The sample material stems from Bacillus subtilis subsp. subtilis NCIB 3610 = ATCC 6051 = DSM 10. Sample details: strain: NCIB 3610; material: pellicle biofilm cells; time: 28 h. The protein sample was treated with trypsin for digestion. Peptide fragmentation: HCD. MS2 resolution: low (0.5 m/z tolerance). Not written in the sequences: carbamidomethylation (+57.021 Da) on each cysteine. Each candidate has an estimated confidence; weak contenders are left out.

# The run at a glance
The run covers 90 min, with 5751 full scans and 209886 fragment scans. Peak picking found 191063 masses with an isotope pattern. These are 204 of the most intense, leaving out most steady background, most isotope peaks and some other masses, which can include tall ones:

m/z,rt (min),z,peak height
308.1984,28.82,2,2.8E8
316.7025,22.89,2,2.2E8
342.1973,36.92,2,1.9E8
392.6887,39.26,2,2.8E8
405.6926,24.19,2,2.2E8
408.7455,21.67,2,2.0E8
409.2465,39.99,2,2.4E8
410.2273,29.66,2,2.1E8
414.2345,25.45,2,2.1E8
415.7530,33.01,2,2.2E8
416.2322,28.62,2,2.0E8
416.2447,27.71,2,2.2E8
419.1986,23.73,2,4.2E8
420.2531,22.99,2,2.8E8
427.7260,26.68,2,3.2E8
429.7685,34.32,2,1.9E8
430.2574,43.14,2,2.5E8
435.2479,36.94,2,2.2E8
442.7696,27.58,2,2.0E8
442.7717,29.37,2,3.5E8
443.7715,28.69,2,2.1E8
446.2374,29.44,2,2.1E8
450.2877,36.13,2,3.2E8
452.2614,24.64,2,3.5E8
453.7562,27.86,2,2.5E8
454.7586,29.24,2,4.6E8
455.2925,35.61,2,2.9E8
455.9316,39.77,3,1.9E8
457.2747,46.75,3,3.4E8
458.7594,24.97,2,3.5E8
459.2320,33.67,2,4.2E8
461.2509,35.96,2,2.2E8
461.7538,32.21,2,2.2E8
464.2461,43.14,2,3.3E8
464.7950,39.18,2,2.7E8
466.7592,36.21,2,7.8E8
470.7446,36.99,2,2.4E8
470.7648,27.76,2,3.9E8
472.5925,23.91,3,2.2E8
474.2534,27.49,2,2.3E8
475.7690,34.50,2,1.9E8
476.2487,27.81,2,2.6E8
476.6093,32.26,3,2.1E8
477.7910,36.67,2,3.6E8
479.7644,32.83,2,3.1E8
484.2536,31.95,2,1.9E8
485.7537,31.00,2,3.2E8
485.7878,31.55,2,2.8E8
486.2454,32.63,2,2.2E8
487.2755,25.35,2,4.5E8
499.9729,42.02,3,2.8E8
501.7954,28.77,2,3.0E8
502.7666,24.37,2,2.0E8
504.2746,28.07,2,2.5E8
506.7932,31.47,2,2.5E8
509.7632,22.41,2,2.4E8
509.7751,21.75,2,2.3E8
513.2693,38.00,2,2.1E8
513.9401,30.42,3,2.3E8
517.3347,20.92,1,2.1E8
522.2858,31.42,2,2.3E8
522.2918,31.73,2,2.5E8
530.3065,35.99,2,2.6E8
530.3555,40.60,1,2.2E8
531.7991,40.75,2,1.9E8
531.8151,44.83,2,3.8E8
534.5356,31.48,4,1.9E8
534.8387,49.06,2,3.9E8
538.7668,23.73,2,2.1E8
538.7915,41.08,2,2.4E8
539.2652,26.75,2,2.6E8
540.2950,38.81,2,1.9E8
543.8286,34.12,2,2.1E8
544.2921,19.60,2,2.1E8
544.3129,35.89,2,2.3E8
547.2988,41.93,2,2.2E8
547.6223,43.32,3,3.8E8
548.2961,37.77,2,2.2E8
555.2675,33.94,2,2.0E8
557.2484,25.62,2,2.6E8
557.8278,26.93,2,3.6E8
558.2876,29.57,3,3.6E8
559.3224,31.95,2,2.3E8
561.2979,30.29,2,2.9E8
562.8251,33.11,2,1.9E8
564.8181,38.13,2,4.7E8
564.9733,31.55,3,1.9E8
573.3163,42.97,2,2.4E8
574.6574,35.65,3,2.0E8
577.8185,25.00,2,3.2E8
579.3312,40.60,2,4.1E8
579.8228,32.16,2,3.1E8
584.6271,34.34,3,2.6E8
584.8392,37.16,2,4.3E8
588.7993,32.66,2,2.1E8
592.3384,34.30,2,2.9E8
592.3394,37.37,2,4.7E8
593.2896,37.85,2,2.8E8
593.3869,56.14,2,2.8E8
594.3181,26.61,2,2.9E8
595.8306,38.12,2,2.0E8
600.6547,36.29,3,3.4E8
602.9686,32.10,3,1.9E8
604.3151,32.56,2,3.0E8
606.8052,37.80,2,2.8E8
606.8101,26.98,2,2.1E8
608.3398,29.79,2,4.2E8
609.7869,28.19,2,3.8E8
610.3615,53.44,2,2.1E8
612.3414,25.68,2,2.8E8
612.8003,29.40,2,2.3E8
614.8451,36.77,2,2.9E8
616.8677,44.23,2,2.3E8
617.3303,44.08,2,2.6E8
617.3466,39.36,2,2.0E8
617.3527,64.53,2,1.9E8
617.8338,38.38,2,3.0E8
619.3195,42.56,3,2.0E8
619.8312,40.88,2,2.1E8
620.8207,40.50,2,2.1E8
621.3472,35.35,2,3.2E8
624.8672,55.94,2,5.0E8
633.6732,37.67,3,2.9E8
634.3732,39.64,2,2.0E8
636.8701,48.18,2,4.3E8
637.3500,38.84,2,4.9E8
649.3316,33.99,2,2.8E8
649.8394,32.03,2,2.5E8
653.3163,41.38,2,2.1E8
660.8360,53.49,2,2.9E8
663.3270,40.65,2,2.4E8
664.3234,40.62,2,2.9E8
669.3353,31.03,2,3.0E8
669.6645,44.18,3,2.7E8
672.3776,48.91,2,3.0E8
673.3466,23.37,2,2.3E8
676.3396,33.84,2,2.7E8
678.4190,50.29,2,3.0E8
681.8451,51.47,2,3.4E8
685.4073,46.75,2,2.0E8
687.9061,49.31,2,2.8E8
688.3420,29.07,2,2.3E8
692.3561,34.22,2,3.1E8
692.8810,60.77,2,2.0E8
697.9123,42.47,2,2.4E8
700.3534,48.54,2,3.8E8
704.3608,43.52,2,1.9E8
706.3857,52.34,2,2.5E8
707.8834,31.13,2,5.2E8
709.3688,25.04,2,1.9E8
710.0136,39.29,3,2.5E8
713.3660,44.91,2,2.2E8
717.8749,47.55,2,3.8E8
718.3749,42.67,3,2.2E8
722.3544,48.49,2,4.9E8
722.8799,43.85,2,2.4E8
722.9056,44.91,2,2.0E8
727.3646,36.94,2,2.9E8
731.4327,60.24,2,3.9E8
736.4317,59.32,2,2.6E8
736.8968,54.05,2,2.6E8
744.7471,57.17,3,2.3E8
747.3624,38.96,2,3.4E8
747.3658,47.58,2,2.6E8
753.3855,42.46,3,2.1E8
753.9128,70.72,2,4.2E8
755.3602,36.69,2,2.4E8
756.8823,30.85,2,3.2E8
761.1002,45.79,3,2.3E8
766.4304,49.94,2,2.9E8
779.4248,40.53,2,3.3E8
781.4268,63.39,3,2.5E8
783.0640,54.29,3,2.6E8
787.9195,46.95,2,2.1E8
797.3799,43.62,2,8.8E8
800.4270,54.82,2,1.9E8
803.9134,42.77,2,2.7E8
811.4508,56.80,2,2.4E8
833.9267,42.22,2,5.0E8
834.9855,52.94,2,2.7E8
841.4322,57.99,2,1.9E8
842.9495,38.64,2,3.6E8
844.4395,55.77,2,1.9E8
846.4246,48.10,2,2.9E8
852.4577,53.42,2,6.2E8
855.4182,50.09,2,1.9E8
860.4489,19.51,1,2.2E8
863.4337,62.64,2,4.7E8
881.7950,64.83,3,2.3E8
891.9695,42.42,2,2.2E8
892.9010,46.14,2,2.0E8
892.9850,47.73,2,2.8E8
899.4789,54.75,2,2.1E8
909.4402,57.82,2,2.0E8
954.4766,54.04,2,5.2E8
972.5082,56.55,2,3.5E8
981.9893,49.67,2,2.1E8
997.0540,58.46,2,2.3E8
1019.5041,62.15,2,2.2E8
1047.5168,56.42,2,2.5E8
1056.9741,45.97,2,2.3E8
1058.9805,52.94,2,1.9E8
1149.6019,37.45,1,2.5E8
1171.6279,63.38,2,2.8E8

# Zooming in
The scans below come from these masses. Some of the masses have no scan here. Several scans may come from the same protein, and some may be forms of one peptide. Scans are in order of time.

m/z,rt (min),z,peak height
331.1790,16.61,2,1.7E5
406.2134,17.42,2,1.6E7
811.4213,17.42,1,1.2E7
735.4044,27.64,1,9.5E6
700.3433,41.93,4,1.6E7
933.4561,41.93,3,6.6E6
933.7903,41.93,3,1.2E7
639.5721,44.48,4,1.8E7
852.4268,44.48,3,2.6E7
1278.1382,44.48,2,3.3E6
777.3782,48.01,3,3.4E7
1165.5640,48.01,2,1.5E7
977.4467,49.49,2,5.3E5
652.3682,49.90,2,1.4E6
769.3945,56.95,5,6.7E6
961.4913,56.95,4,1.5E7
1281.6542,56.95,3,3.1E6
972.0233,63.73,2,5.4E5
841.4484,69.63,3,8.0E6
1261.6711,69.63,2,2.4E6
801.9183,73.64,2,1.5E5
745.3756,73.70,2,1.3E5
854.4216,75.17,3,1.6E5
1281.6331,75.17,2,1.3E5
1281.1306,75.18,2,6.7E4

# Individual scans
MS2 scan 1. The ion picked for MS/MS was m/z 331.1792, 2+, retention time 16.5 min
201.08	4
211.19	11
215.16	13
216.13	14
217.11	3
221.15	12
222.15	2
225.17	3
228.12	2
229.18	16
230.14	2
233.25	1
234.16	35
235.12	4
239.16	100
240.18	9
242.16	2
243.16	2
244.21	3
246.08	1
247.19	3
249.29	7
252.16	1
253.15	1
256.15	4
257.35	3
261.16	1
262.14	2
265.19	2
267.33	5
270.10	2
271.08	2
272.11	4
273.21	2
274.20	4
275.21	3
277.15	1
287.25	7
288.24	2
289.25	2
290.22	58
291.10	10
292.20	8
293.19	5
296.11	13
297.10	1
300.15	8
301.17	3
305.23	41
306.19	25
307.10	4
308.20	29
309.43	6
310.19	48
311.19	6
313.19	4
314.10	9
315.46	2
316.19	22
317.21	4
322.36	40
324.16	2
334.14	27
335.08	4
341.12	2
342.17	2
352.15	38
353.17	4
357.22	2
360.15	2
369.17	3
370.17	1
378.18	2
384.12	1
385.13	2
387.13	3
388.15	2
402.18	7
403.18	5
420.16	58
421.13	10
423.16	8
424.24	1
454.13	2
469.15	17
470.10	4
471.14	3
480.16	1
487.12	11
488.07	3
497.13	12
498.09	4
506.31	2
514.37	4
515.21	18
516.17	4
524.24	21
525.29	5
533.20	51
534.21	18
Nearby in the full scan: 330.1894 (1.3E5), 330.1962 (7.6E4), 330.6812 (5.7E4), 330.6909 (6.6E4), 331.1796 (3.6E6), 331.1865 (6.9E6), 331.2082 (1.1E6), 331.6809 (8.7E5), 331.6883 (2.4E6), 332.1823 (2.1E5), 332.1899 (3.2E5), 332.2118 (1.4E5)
Best candidate: GALDASK - likely, 75%
From: Glucose-6-phosphate isomerase (pgi, P80860), if the peptide is right
Assigned peaks: {"y2": 234.16, "y3": 305.23, "y4": 420.16, "y5": 533.20, "b3": 242.16, "b6": 515.21, "y2-18": 216.13, "b6-18": 497.13, "prec-18^2+": 322.36, "y4 13C": 421.13, "b6-18 13C": 498.09, "y5 13C": 534.21}

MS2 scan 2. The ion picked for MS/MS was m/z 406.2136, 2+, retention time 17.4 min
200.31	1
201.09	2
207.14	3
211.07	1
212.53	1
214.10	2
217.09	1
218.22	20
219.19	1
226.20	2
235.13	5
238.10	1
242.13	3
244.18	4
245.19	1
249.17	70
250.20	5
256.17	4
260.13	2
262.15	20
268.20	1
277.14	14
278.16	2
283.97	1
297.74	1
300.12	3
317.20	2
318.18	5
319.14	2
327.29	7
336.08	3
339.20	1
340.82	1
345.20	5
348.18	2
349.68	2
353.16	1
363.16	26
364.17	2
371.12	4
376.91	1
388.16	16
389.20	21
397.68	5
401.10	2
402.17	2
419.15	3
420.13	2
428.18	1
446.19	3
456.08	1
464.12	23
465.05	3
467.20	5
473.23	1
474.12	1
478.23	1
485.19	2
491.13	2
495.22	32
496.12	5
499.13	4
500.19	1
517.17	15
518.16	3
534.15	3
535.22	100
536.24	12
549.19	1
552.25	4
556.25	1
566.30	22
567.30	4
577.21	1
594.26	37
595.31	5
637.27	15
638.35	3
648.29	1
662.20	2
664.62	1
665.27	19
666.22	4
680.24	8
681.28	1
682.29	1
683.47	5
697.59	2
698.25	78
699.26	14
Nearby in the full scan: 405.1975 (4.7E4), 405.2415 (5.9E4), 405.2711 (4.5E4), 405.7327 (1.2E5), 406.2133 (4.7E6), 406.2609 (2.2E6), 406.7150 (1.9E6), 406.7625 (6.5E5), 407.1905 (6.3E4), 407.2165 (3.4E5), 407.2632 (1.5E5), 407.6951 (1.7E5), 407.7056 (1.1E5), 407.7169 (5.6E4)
Best candidate: IYATTDK - near certain, 99%
From: Glucose-6-phosphate isomerase (pgi, P80860)
Assigned peaks: {"y2": 262.15, "y3": 363.16, "y4": 464.12, "y5": 535.22, "y6": 698.25, "b2": 277.14, "b6": 665.27, "y2-18": 244.18, "y3-18": 345.20, "y4-18": 446.19, "y5-18": 517.17, "y6-18": 680.24, "a2": 249.17, "a6": 637.27, "y3 13C": 364.17, "y4 13C": 465.05, "y5 13C": 536.24, "b6 13C": 666.22, "y6 13C": 699.26}

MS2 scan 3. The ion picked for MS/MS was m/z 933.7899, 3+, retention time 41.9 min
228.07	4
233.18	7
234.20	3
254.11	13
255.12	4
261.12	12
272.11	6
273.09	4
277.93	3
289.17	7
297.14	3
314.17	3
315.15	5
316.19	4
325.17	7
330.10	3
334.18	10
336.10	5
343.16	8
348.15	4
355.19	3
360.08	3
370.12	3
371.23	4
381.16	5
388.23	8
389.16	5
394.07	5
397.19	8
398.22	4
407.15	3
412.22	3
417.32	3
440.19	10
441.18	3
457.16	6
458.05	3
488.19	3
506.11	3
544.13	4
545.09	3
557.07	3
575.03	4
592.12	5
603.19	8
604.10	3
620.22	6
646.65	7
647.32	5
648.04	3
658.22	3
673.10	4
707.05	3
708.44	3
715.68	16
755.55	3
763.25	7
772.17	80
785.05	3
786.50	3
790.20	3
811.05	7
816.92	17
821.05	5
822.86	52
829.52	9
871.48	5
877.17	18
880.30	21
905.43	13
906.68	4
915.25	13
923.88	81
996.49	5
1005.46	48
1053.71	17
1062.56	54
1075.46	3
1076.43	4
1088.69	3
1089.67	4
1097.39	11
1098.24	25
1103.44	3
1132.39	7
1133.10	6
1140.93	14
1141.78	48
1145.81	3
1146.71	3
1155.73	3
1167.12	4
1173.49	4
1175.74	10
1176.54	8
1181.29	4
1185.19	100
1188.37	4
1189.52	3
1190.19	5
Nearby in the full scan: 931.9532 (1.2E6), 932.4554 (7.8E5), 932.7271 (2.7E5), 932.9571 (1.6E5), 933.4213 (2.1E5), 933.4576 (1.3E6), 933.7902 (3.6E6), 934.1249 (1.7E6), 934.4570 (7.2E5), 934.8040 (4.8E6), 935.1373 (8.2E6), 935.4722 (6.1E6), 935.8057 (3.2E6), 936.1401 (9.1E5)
Best candidate: GIYPSSANYSTDLHSLGQYVQ[+0.9840]EGRR - toss-up, 50%; alternatively GIYPSSANYSTDLHSLGQ[+0.9840]YVQEGRR - long shot, 25%
The fragments leave the site open.
From: Glucose-6-phosphate isomerase (pgi, P80860), if the peptide is right
Assigned peaks for the first candidate: {"y3": 388.23, "y12^2+": 715.68, "y13^2+": 772.17, "y15^2+": 880.30, "y16^2+": 923.88, "y17^2+": 1005.46, "y18^2+": 1062.56, "y19^2+": 1098.24, "y20^2+": 1141.78, "y21^2+": 1185.19, "y22^3+": 822.86, "y23^3+": 877.17, "b3": 334.18, "y18-18^2+": 1053.71}

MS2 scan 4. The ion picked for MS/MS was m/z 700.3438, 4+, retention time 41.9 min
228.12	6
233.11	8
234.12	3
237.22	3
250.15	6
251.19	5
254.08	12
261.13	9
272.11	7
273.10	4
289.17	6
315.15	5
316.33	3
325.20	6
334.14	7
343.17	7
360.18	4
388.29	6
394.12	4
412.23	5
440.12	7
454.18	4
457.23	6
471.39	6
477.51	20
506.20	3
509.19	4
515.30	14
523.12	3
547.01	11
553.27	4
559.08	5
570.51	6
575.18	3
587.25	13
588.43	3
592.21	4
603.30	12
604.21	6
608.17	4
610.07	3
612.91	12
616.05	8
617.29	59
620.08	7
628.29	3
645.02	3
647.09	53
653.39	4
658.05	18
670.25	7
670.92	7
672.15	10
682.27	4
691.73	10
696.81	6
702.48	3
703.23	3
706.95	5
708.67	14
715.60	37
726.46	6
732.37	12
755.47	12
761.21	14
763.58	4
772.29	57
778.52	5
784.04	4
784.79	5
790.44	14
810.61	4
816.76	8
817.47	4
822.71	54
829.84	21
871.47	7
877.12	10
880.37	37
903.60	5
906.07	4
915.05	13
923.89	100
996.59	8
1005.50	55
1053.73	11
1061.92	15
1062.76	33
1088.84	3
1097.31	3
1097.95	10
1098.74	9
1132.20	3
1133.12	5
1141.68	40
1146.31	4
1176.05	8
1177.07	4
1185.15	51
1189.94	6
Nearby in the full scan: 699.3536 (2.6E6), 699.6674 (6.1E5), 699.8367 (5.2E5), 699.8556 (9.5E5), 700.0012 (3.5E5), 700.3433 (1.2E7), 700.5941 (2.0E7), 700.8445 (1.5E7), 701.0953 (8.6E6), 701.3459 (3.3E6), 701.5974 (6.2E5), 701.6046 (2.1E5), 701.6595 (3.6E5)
Best candidate: GIYPSSANYSTDLHSLGQYVQEGRR - near certain, 99%
From: Glucose-6-phosphate isomerase (pgi, P80860)
Assigned peaks: {"y3": 388.29, "y9^2+": 547.01, "y10^2+": 603.30, "y11^2+": 647.09, "y12^2+": 715.60, "y13^3+": 515.30, "y14^2+": 829.84, "y15^2+": 880.37, "y16^2+": 923.89, "y18^2+": 1061.92, "y18^3+": 708.67, "y19^2+": 1097.95, "y19^3+": 732.37, "y20^3+": 761.21, "y22^3+": 822.71, "y23^3+": 877.12, "b3": 334.14, "b8": 790.44, "y12^3+ or b9^2+": 477.51, "b6-18 or y15^3+": 587.25, "y13^2+ or b8-18": 772.29}

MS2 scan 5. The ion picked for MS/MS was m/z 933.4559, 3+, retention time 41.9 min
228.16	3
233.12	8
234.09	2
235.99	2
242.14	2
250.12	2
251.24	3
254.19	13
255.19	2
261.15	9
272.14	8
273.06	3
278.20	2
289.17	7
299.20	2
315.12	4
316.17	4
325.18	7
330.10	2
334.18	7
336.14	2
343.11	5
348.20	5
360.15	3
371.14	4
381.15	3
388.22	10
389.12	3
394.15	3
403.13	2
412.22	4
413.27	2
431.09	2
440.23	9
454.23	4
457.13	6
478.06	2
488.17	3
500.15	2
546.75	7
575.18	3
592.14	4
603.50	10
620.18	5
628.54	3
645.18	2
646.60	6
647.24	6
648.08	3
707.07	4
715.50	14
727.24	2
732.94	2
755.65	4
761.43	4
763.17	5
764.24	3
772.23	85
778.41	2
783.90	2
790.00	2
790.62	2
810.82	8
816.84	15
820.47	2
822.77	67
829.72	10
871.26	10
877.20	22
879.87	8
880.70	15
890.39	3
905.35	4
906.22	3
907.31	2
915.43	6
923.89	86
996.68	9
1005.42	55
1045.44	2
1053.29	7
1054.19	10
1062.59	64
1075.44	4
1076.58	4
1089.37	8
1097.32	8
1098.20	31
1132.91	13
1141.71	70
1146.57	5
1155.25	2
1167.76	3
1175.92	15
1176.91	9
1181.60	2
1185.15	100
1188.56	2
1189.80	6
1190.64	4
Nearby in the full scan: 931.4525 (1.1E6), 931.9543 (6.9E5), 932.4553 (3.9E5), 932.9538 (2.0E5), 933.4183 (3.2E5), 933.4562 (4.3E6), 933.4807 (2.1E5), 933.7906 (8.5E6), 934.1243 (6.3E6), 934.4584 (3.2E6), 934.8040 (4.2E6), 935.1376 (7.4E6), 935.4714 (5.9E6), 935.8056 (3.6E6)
The same neutral mass as scan 4, at another charge and at about the same time. The peaks in common include that scan's y3, y10^2+, y12^2+, y14^2+, y15^2+, y16^2+, y22^3+ and y23^3+.
Best candidate: GIYPSSANYSTDLHSLGQYVQEGRR - near certain, 99%
From: Glucose-6-phosphate isomerase (pgi, P80860)
Assigned peaks: {"y3": 388.22, "y10^2+": 603.50, "y12^2+": 715.50, "y13^2+": 772.23, "y14^2+": 829.72, "y15^2+": 879.87, "y16^2+": 923.89, "y17^2+": 1005.42, "y22^3+": 822.77, "y23^3+": 877.20, "b3": 334.18, "b4": 431.09, "b21^2+ or b11": 1141.71, "y21-18^2+ or y21-17^2+": 1175.92, "y3 13C": 389.12}

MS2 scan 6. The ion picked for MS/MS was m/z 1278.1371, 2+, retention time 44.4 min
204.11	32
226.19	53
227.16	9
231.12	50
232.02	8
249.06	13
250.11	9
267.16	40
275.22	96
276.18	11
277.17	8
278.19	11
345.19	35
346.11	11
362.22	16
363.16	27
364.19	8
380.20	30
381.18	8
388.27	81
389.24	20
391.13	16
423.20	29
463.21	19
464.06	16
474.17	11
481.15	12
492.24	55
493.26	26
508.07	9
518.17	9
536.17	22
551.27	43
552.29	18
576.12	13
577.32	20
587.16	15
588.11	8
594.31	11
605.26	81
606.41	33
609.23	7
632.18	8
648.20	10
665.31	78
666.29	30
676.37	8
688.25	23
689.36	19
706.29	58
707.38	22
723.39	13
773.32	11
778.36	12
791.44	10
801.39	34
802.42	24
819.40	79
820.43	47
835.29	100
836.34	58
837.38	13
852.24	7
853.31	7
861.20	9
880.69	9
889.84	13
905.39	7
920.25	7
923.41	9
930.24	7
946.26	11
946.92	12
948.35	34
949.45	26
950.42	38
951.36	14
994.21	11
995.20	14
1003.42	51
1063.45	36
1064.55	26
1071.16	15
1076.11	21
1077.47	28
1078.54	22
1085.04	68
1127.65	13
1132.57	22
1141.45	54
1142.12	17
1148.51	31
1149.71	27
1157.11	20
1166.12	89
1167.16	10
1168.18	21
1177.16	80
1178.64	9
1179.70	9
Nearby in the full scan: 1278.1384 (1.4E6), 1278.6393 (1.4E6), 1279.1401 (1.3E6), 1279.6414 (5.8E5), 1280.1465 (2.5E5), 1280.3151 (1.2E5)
Best candidate: PKHELTIEEADNDLDGLNYLAGK - near certain, 99%
From: Glucose-6-phosphate isomerase (pgi, P80860)
Assigned peaks: {"y2": 204.11, "y3": 275.22, "y4": 388.27, "y5": 551.27, "y6": 665.31, "y7": 778.36, "y8": 835.29, "y9": 950.42, "y10": 1063.45, "y11": 1178.64, "b2": 226.19, "b3": 363.16, "b4": 492.24, "b5": 605.26, "b6": 706.29, "b7": 819.40, "b8": 948.35, "b9": 1077.47, "b10": 1148.51, "b11^2+": 632.18, "b3-18": 345.19, "b4-18": 474.17, "b5-18": 587.16, "b6-18": 688.25, "b7-18": 801.39, "b8-18": 930.24, "a5": 577.32, "a7": 791.44, "a8": 920.25, "b3 13C": 364.19, "y4 13C": 389.24, "y5 13C": 552.29, "b5 13C": 606.41, "y6 13C": 666.29, "b6 13C": 707.38, "b7 13C": 820.43, "y8 13C": 836.34, "b8 13C": 949.45, "y9 13C": 951.36, "y10 13C": 1064.55, "b9 13C": 1078.54, "b10 13C": 1149.71, "y11 13C": 1179.70}

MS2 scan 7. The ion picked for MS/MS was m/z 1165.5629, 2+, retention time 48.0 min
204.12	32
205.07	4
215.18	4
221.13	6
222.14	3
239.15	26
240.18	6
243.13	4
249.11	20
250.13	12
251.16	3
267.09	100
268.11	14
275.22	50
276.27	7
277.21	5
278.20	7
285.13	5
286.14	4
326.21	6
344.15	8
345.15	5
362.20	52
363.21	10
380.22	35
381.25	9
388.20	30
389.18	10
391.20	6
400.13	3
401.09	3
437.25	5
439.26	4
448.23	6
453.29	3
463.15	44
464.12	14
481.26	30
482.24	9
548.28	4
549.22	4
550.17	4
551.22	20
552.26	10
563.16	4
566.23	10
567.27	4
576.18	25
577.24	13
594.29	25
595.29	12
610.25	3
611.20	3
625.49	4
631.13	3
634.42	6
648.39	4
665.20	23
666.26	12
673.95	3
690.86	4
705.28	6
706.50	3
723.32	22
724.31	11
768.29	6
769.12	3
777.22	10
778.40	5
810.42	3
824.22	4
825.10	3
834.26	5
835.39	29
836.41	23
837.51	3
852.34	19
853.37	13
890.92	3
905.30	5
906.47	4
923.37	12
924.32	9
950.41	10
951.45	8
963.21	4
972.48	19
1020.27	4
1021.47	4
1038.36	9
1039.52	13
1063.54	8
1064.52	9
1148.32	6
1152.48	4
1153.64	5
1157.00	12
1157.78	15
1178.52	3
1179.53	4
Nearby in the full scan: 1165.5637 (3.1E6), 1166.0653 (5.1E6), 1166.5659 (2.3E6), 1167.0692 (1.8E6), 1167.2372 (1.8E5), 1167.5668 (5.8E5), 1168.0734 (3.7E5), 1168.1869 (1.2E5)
Compared with scan 6, the neutral mass is about 225.15 Da lighter. The peaks in common include scan 6's y4, y5, y6, y7, y8, y9, y10 and y11. Shifted by that mass: that scan's b4 to 267.09 (b2 here), b5 to 380.22 (b3 here), b6 to 481.26 (b4 here), b7 to 594.29 (b5 here), b8 to 723.32 (b6 here).
Best candidate: HELTIEEADNDLDGLNYLAGK - near certain, 99%
From: Glucose-6-phosphate isomerase (pgi, P80860)
Assigned peaks: {"y2": 204.12, "y3": 275.22, "y4": 388.20, "y5": 551.22, "y6": 665.20, "y7": 778.40, "y8": 835.39, "y9": 950.41, "y10": 1063.54, "y11": 1178.52, "b2": 267.09, "b3": 380.22, "b4": 481.26, "b5": 594.29, "b6": 723.32, "b7": 852.34, "b8": 923.37, "b9": 1038.36, "b10": 1152.48, "y6-17": 648.39, "b2-18": 249.11, "b3-18": 362.20, "b4-18": 463.15, "b5-18": 576.18, "b6-18": 705.28, "b8-18": 905.30, "a2": 239.15, "a4": 453.29, "a5": 566.23, "b3-18 13C": 363.21, "b3 13C": 381.25, "y4 13C": 389.18, "b4-18 13C": 464.12, "b4 13C": 482.24, "y5 13C": 552.26, "b5 13C": 595.29, "y6 13C": 666.26, "b6 13C": 724.31, "b7 13C": 853.37}

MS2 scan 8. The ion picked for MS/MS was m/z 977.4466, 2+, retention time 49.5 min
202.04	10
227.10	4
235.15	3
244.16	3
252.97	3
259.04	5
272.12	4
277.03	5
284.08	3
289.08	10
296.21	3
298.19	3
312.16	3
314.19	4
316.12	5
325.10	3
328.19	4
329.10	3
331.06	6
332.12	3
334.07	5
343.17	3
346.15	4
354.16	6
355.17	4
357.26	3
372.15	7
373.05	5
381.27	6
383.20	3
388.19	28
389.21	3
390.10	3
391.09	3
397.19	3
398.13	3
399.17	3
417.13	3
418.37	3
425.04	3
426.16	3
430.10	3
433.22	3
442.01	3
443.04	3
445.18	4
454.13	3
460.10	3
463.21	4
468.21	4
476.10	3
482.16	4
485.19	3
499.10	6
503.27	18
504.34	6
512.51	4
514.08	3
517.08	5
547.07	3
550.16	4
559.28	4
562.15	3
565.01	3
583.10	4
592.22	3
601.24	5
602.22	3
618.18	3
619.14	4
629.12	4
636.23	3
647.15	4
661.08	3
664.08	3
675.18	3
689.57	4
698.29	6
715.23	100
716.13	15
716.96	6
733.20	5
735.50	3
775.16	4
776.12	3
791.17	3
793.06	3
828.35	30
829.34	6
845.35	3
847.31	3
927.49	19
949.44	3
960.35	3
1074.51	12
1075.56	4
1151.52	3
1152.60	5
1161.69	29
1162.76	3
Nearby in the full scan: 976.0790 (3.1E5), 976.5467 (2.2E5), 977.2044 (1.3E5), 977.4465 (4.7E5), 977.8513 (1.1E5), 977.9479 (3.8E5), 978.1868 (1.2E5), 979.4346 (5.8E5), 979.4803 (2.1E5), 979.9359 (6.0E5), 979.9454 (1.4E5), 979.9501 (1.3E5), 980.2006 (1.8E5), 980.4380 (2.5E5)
Best candidate: SNEEGFESFVIPDDVGGR - near certain, 99%
From: Glucose-6-phosphate isomerase (pgi, P80860)
Assigned peaks: {"y3": 289.08, "y4": 388.19, "y5": 503.27, "y6": 618.18, "y7": 715.23, "y8": 828.35, "y9": 927.49, "y10": 1074.51, "y11": 1161.69, "b2": 202.04, "b3": 331.06, "b4": 460.10, "b5": 517.08, "y3-17": 272.12, "y5-18": 485.19, "y6-17": 601.24, "y7-17": 698.29, "b4-17": 443.04, "b5-18": 499.10, "b6-17": 647.15, "b7-18": 775.16, "a6": 636.23, "y4 13C": 389.21, "y5 13C": 504.34, "y7 13C": 716.13, "y8 13C": 829.34, "y10 13C": 1075.56, "y11 13C": 1162.76}

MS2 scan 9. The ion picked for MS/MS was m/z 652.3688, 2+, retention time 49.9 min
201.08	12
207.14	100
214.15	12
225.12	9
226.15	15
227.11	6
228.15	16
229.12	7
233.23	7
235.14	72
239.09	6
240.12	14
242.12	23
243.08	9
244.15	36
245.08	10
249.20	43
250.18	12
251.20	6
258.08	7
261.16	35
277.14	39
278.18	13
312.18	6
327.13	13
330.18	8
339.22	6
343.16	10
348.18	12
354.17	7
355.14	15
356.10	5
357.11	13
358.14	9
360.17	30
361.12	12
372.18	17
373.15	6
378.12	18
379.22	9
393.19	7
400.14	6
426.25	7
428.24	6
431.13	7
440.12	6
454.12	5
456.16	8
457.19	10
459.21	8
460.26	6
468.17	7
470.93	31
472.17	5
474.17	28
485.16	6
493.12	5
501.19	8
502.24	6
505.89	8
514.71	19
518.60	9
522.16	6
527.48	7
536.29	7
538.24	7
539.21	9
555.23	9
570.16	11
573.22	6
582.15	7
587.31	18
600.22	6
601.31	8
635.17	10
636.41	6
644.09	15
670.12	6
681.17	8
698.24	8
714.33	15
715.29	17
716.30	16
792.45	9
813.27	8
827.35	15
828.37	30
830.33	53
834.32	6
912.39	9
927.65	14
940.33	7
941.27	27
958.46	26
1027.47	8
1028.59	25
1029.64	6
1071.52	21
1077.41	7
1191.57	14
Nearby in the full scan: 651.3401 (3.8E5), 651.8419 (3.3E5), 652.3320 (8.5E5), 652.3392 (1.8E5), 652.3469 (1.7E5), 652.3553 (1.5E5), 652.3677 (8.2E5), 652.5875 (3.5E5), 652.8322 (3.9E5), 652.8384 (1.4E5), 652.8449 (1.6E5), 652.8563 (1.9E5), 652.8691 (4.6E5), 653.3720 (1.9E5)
Best candidate: FETVLNVEKPK - near certain, 99%
From: Glucose-6-phosphate isomerase (pgi, P80860)
Assigned peaks: {"y2": 244.15, "y3": 372.18, "y4": 501.19, "y6": 714.33, "y7": 827.35, "b2": 277.14, "b3": 378.12, "y2-18": 226.15, "y3-18": 354.17, "b3-18": 360.17, "b4-18": 459.21, "a2": 249.20, "y3 13C": 373.15}

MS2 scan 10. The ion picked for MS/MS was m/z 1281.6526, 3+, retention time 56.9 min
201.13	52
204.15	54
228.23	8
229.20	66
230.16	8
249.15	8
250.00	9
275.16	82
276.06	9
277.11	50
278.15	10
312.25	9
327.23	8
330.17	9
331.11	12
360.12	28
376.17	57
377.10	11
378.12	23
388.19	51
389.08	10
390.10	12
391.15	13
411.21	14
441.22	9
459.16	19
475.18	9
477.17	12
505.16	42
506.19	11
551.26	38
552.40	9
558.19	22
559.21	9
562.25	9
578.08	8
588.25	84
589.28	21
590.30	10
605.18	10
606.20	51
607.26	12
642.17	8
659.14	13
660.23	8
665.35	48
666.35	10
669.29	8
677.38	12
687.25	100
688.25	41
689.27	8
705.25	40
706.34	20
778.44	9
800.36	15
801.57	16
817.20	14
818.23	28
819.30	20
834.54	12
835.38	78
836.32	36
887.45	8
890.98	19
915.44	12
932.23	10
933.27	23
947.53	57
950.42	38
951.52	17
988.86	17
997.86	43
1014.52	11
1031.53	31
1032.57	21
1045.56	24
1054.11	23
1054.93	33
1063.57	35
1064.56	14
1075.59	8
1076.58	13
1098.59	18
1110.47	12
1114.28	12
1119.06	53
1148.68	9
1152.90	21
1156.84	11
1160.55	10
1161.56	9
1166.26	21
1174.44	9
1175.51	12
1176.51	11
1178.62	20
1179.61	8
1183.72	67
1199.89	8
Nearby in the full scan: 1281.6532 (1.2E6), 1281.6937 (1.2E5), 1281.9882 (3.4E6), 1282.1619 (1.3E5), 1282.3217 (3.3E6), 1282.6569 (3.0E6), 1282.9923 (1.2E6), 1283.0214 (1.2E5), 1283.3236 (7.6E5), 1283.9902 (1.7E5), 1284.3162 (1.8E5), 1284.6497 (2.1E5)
Relative to scan 6, the neutral mass is about 1287.68 Da heavier. Shared peaks include that scan's y4, y5, y6, y7, y8, y9, y10 and y11.
Best candidate: DLFETVLNVEKPKHELTIEEADNDLDGLNYLAGK - near certain, 99%
From: Glucose-6-phosphate isomerase (pgi, P80860)
Assigned peaks: {"y2": 204.15, "y3": 275.16, "y4": 388.19, "y5": 551.26, "y6": 665.35, "y7": 778.44, "y8": 835.38, "y9": 950.42, "y10": 1063.57, "y11": 1178.62, "b2": 229.20, "b3": 376.17, "b4": 505.16, "b5": 606.20, "b6": 705.25, "b9": 1031.53, "b10": 1160.55, "b17^2+": 997.86, "b18^2+": 1054.11, "b19^2+": 1119.06, "b5-18": 588.25, "b6-18": 687.25, "b7-18": 800.36, "b8-17": 915.44, "b9-17": 1014.52, "a2": 201.13, "a4": 477.17, "b3 13C": 377.10, "y4 13C": 389.08, "b4 13C": 506.19, "y5 13C": 552.40, "b5-18 13C": 589.28, "b5 13C": 607.26, "y6 13C": 666.35, "b6-18 13C": 688.25, "b6 13C": 706.34, "y8 13C": 836.32, "y9 13C": 951.52, "y10 13C": 1064.56, "y11 13C": 1179.61}

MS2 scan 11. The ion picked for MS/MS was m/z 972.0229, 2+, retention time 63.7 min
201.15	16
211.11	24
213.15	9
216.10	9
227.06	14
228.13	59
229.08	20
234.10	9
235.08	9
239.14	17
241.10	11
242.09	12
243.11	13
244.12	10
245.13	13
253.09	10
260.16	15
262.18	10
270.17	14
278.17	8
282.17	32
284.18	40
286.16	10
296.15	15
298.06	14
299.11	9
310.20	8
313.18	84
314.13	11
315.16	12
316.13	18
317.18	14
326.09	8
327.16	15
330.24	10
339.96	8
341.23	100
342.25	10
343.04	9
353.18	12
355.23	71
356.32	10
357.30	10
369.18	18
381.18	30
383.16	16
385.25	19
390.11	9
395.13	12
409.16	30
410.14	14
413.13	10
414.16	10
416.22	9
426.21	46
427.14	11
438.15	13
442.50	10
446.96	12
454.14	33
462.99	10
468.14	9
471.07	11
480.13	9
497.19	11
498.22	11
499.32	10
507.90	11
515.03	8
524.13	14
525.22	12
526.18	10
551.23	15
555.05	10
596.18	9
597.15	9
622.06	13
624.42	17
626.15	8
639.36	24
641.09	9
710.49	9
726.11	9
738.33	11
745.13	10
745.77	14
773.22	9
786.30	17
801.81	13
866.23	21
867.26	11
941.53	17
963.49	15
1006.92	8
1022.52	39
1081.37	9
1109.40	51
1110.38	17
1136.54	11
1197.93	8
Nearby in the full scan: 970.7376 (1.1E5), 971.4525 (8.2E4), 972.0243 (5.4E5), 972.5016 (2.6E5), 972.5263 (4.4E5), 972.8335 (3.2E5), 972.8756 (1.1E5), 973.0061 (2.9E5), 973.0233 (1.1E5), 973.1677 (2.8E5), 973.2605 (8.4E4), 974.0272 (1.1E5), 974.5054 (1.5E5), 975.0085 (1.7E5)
Best candidate: AVGLLPIAVSGVNIDDMMK - near certain, 99%
From: Glucose-6-phosphate isomerase (pgi, P80860)
Assigned peaks: {"y2": 278.17, "y3": 409.16, "y4": 524.13, "y5": 639.36, "y7": 866.23, "y9": 1022.52, "y10": 1109.40, "b3": 228.13, "b4": 341.23, "b5": 454.14, "b6": 551.23, "y2-18": 260.16, "a4": 313.18, "a5": 426.21, "y7 13C": 867.26, "y10 13C": 1110.38}

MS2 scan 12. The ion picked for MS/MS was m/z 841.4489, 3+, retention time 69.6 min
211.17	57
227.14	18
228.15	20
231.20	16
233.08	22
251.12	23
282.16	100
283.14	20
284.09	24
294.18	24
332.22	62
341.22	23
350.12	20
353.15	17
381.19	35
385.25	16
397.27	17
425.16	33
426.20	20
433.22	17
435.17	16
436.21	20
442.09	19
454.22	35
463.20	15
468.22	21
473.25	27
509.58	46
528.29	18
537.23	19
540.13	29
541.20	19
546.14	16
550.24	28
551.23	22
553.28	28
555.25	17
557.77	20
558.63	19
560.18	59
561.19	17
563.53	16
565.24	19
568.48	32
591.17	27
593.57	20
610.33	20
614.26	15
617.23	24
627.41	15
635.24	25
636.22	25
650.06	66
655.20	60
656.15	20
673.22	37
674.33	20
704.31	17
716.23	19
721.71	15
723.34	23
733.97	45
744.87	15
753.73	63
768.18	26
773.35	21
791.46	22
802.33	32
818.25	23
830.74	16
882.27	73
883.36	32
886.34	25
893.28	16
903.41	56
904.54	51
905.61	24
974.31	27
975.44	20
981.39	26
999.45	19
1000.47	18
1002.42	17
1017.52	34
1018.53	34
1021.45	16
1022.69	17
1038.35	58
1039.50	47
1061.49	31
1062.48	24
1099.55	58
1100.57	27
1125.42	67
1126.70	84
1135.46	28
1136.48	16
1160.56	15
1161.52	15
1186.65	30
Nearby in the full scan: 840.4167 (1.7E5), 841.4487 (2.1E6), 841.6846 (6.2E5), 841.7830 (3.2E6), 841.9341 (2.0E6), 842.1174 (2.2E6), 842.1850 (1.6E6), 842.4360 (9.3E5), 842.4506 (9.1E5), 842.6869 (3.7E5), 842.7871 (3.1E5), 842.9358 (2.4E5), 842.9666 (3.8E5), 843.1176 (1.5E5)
Best candidate: YSVLTAVGLLPIAVSGVNIDDMM[+15.9949]K - very likely, 85%; alternatively YSVLTAVGLLPIAVSGVNIDDM[+15.9949]MK - long shot, 15%
The fragments leave the site open.
From: Glucose-6-phosphate isomerase (pgi, P80860)
Assigned peaks for the first candidate: {"y2": 294.18, "y3": 425.16, "y4": 540.13, "y5": 655.20, "y6": 768.18, "y7": 882.27, "y8": 981.39, "y9": 1038.35, "y10": 1125.42, "y14^2+": 753.73, "b2": 251.12, "b3": 350.12, "b4": 463.20, "b6": 635.24, "b8": 791.46, "b10": 1017.52, "b12^2+": 614.26, "b13^2+": 650.06, "b6-18": 617.23, "b8-18": 773.35, "b15-18^2+": 733.97, "a4": 435.17, "y5 13C": 656.15, "y7 13C": 883.36, "y9 13C": 1039.50}

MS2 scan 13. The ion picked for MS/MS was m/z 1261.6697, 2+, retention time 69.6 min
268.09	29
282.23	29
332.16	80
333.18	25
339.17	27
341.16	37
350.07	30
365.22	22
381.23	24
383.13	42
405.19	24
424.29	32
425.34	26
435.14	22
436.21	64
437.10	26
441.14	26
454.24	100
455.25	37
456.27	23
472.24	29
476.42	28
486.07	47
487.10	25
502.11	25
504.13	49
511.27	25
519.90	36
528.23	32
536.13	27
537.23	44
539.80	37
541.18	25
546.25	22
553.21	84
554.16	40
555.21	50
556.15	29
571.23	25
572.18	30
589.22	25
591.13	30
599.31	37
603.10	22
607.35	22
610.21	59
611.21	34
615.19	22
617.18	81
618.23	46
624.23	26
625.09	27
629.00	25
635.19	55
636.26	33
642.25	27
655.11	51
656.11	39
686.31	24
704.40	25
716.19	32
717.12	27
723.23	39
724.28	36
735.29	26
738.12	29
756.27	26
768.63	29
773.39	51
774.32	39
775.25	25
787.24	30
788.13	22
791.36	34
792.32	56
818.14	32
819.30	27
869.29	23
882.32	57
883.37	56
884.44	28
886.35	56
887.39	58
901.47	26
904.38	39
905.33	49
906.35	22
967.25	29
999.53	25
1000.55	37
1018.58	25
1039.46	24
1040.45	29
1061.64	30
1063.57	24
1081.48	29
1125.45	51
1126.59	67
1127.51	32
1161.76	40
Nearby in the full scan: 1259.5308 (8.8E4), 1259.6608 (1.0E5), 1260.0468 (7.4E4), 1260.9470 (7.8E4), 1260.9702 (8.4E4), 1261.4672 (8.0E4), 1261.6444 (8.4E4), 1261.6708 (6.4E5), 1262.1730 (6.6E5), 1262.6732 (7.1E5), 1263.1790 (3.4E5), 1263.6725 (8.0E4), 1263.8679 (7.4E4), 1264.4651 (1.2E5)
Best candidate: YSVLTAVGLLPIAVSGVNIDDMM[+15.9949]K - toss-up, 45%; alternatively YSVLTAVGLLPIAVSGVNIDDM[+15.9949]MK - toss-up, 40%
The fragments leave the site open.
From: Glucose-6-phosphate isomerase (pgi, P80860)
Assigned peaks for the first candidate: {"y5": 655.11, "y7": 882.32, "y10": 1125.45, "b3": 350.07, "b6": 635.19, "b8": 791.36, "b9": 904.38, "b3-18": 332.16, "b5-18": 546.25, "b8-18": 773.39, "b10-18": 999.53, "a4": 435.14, "a6": 607.35}

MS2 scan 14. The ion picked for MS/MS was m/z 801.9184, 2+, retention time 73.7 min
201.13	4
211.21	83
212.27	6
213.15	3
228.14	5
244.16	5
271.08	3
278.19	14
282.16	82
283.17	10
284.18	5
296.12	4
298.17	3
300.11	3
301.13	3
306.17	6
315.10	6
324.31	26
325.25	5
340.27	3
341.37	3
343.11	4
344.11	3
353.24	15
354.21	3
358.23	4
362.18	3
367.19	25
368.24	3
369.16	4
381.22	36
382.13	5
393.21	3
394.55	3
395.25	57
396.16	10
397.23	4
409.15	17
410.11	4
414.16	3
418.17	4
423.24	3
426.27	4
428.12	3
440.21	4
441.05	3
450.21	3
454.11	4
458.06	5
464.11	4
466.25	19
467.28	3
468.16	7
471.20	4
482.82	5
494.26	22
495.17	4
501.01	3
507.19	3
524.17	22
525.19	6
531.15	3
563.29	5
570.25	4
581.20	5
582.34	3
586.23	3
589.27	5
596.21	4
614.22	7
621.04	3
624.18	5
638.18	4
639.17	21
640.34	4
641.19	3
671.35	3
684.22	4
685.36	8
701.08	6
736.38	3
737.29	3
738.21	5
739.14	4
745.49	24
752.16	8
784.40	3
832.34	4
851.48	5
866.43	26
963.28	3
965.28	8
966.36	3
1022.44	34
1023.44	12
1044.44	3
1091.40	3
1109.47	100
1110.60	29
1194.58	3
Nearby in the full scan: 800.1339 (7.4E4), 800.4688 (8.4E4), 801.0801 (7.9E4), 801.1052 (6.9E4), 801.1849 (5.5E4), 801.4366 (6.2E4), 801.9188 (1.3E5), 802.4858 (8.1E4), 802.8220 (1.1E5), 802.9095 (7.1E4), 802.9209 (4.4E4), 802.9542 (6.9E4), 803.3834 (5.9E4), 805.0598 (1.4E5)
Compared with scan 11, the neutral mass is about 340.21 Da lighter. Shared peaks include that scan's y2, y3, y4, y5, y7, y9 and y10. Shifted by that mass: that scan's b6 to 211.21 (b2 here).
Best candidate: LPIAVSGVNIDDMMK - near certain, 99%
From: Glucose-6-phosphate isomerase (pgi, P80860)
Assigned peaks: {"y2": 278.19, "y3": 409.15, "y4": 524.17, "y5": 639.17, "y6": 752.16, "y7": 866.43, "y9": 1022.44, "y10": 1109.47, "y14^2+": 745.49, "b2": 211.21, "b3": 324.31, "b4": 395.25, "b5": 494.26, "b9": 851.48, "b12": 1194.58, "y4-17": 507.19, "b3-18": 306.17, "b6-18": 563.29, "a3": 296.12, "a4": 367.19, "a5": 466.25, "b4 13C": 396.16, "y3 13C": 410.11, "b5 13C": 495.17, "y4 13C": 525.19, "y9 13C": 1023.44, "y10 13C": 1110.60}

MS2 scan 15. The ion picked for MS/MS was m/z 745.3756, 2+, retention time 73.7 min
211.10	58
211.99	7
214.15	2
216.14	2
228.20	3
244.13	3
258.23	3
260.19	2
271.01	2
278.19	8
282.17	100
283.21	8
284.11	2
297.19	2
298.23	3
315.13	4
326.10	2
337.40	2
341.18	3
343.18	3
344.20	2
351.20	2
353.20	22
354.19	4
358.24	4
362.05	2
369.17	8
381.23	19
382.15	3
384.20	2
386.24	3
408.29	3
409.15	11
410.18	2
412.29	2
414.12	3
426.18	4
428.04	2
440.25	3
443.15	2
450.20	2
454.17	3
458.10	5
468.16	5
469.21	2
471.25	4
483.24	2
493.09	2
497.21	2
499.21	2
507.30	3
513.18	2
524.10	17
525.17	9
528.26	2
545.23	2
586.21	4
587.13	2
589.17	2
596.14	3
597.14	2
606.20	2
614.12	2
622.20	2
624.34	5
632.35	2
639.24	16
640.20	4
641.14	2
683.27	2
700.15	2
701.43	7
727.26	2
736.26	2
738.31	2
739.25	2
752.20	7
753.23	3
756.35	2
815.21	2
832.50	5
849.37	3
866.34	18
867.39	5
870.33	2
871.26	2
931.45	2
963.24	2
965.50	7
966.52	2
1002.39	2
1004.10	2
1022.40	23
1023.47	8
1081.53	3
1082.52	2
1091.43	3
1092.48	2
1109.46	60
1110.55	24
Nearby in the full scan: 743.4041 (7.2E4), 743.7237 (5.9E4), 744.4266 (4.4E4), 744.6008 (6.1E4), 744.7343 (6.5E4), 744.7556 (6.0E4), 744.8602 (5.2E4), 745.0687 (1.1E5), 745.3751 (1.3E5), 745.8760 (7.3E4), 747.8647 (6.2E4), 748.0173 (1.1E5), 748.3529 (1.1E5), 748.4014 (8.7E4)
Relative to scan 14, this peptide measures about 113.09 Da lighter. Recurring here: scan 14's y2, y3, y4, y5, y7, y9 and y10. Shifted by that mass: scan 14's b3 to 211.10 (b2 here), b4 to 282.17 (b3 here), b5 to 381.23 (b4 here), b9 to 738.31 (b8 here), b12 to 1081.53 (b11 here).
Best candidate: PIAVSGVNIDDMMK - near certain, 99%
From: Glucose-6-phosphate isomerase (pgi, P80860)
Assigned peaks: {"y2": 278.19, "y3": 409.15, "y4": 524.10, "y5": 639.24, "y7": 866.34, "y8": 965.50, "y9": 1022.40, "y10": 1109.46, "b2": 211.10, "b3": 282.17, "b4": 381.23, "b5": 468.16, "b7": 624.34, "b8": 738.31, "b11": 1081.53, "y7-17": 849.37, "y10-18": 1091.43, "b5-18": 450.20, "b6-18": 507.30, "a4": 353.20, "a5": 440.25, "a6": 497.21, "b4 13C": 382.15, "y3 13C": 410.18, "b5 13C": 469.21, "y5 13C": 640.20, "y7 13C": 867.39, "y9 13C": 1023.47, "b11 13C": 1082.52, "y10 13C": 1110.55}

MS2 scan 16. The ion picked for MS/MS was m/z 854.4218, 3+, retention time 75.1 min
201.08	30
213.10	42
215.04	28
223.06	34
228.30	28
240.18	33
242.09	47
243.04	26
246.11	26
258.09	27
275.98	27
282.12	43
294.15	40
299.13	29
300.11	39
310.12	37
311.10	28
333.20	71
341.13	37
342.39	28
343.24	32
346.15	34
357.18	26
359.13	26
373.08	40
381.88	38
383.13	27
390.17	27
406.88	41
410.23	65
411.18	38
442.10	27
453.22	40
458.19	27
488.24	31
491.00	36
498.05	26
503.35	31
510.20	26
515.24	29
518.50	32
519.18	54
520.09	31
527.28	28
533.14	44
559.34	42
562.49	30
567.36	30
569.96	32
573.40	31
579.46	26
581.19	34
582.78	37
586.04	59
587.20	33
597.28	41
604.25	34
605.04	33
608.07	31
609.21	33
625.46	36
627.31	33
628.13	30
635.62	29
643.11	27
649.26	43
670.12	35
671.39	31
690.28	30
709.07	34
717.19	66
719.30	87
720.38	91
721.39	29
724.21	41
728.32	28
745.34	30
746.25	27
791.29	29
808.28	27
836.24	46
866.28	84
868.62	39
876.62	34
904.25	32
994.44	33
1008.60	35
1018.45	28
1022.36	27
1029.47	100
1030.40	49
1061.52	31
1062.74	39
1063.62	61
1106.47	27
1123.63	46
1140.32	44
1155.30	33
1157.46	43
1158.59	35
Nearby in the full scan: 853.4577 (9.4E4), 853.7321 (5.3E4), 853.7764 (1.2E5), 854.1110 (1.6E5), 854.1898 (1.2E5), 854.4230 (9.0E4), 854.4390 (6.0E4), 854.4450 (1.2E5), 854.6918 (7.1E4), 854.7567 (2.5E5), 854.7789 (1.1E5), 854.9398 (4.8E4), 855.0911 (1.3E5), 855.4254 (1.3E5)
Best candidate: TIEM[+15.9949]LINYEPALQYFAEWWK - near certain, 99%
From: Glucose-6-phosphate isomerase (pgi, P80860)
Assigned peaks: {"y2": 333.20, "y3": 519.18, "y5": 719.30, "y6": 866.28, "y7": 1029.47, "y7^2+": 515.24, "y8": 1157.46, "y8^2+": 579.46, "y10^2+": 671.39, "b2": 215.04, "b5": 604.25, "b6": 717.19, "b8": 994.44, "b17^2+": 1022.36, "b9-17 or b18-18^2+": 1106.47, "y7 13C": 1030.40, "y8 13C": 1158.59}

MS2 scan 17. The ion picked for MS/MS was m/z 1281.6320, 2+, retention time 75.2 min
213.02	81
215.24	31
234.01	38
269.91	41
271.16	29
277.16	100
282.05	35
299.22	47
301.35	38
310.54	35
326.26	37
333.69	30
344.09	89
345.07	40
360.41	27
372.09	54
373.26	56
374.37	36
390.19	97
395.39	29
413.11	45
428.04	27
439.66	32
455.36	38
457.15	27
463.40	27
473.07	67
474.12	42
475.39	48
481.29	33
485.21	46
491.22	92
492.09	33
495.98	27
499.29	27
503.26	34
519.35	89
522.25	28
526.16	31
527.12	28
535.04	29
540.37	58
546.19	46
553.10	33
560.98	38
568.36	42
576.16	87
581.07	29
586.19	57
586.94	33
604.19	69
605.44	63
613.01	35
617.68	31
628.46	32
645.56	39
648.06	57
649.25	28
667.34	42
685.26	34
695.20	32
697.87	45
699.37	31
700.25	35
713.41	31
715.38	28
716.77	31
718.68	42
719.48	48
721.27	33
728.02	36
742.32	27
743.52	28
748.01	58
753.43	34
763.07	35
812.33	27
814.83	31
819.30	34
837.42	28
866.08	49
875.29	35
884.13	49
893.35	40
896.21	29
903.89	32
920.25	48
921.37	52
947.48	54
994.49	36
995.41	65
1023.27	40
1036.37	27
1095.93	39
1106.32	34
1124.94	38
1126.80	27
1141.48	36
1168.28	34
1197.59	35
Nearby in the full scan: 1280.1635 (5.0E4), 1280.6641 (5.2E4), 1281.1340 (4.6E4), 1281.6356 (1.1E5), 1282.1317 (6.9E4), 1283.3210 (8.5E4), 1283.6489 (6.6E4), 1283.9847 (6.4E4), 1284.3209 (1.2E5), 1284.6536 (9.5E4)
Best candidate: TIEM[+15.9949]LINYEPALQYFAEWWK picked at isotope +1 - near certain, 98%
From: Glucose-6-phosphate isomerase (pgi, P80860)
Assigned peaks: {"y3": 519.35, "y4": 648.06, "y16^2+": 1036.37, "b2": 215.24, "b3": 344.09, "b4": 491.22, "b5": 604.19, "b8": 994.49, "b4 13C": 492.09, "y4 13C": 649.25}

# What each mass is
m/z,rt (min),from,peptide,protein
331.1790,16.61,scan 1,GALDASK (uncertain),"pgi, if the peptide is right"
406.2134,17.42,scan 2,IYATTDK,pgi
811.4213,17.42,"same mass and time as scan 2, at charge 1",IYATTDK,pgi
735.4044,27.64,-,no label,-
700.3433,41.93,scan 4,GIYPSSANYSTDLHSLGQYVQEGRR,pgi
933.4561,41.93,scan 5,GIYPSSANYSTDLHSLGQYVQEGRR,pgi
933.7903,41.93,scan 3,GIYPSSANYSTDLHSLGQYVQ[+0.9840]EGRR (only a guess),"pgi, if the peptide is right"
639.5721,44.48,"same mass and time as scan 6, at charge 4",PKHELTIEEADNDLDGLNYLAGK,pgi
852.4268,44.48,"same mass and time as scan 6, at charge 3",PKHELTIEEADNDLDGLNYLAGK,pgi
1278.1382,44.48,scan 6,PKHELTIEEADNDLDGLNYLAGK,pgi
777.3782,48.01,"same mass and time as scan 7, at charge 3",HELTIEEADNDLDGLNYLAGK,pgi
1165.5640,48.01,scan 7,HELTIEEADNDLDGLNYLAGK,pgi
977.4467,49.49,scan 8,SNEEGFESFVIPDDVGGR,pgi
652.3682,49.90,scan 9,FETVLNVEKPK,pgi
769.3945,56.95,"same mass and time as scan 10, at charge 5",DLFETVLNVEKPKHELTIEEADNDLDGLNYLAGK,pgi
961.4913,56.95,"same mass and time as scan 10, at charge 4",DLFETVLNVEKPKHELTIEEADNDLDGLNYLAGK,pgi
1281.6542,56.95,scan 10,DLFETVLNVEKPKHELTIEEADNDLDGLNYLAGK,pgi
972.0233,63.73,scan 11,AVGLLPIAVSGVNIDDMMK,pgi
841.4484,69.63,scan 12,YSVLTAVGLLPIAVSGVNIDDMM[+15.9949]K (site uncertain),pgi
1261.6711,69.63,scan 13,YSVLTAVGLLPIAVSGVNIDDMM[+15.9949]K (site uncertain),pgi
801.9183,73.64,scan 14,LPIAVSGVNIDDMMK,pgi
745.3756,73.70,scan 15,PIAVSGVNIDDMMK,pgi
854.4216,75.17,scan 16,TIEM[+15.9949]LINYEPALQYFAEWWK,pgi
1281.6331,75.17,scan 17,TIEM[+15.9949]LINYEPALQYFAEWWK picked at isotope +1,pgi
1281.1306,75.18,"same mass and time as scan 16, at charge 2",TIEM[+15.9949]LINYEPALQYFAEWWK,pgi

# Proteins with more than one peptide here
- Scans 2, 4, 5, 6, 7, 8, 9, 10, 11, 12, 13, 14, 15, 16 and 17: 12 peptides of Glucose-6-phosphate isomerase (pgi, P80860). These scans cover residues 175-181, 190-231, 266-285 and 298-356 of its 450 residues. Scans 1 and 3 may belong here too.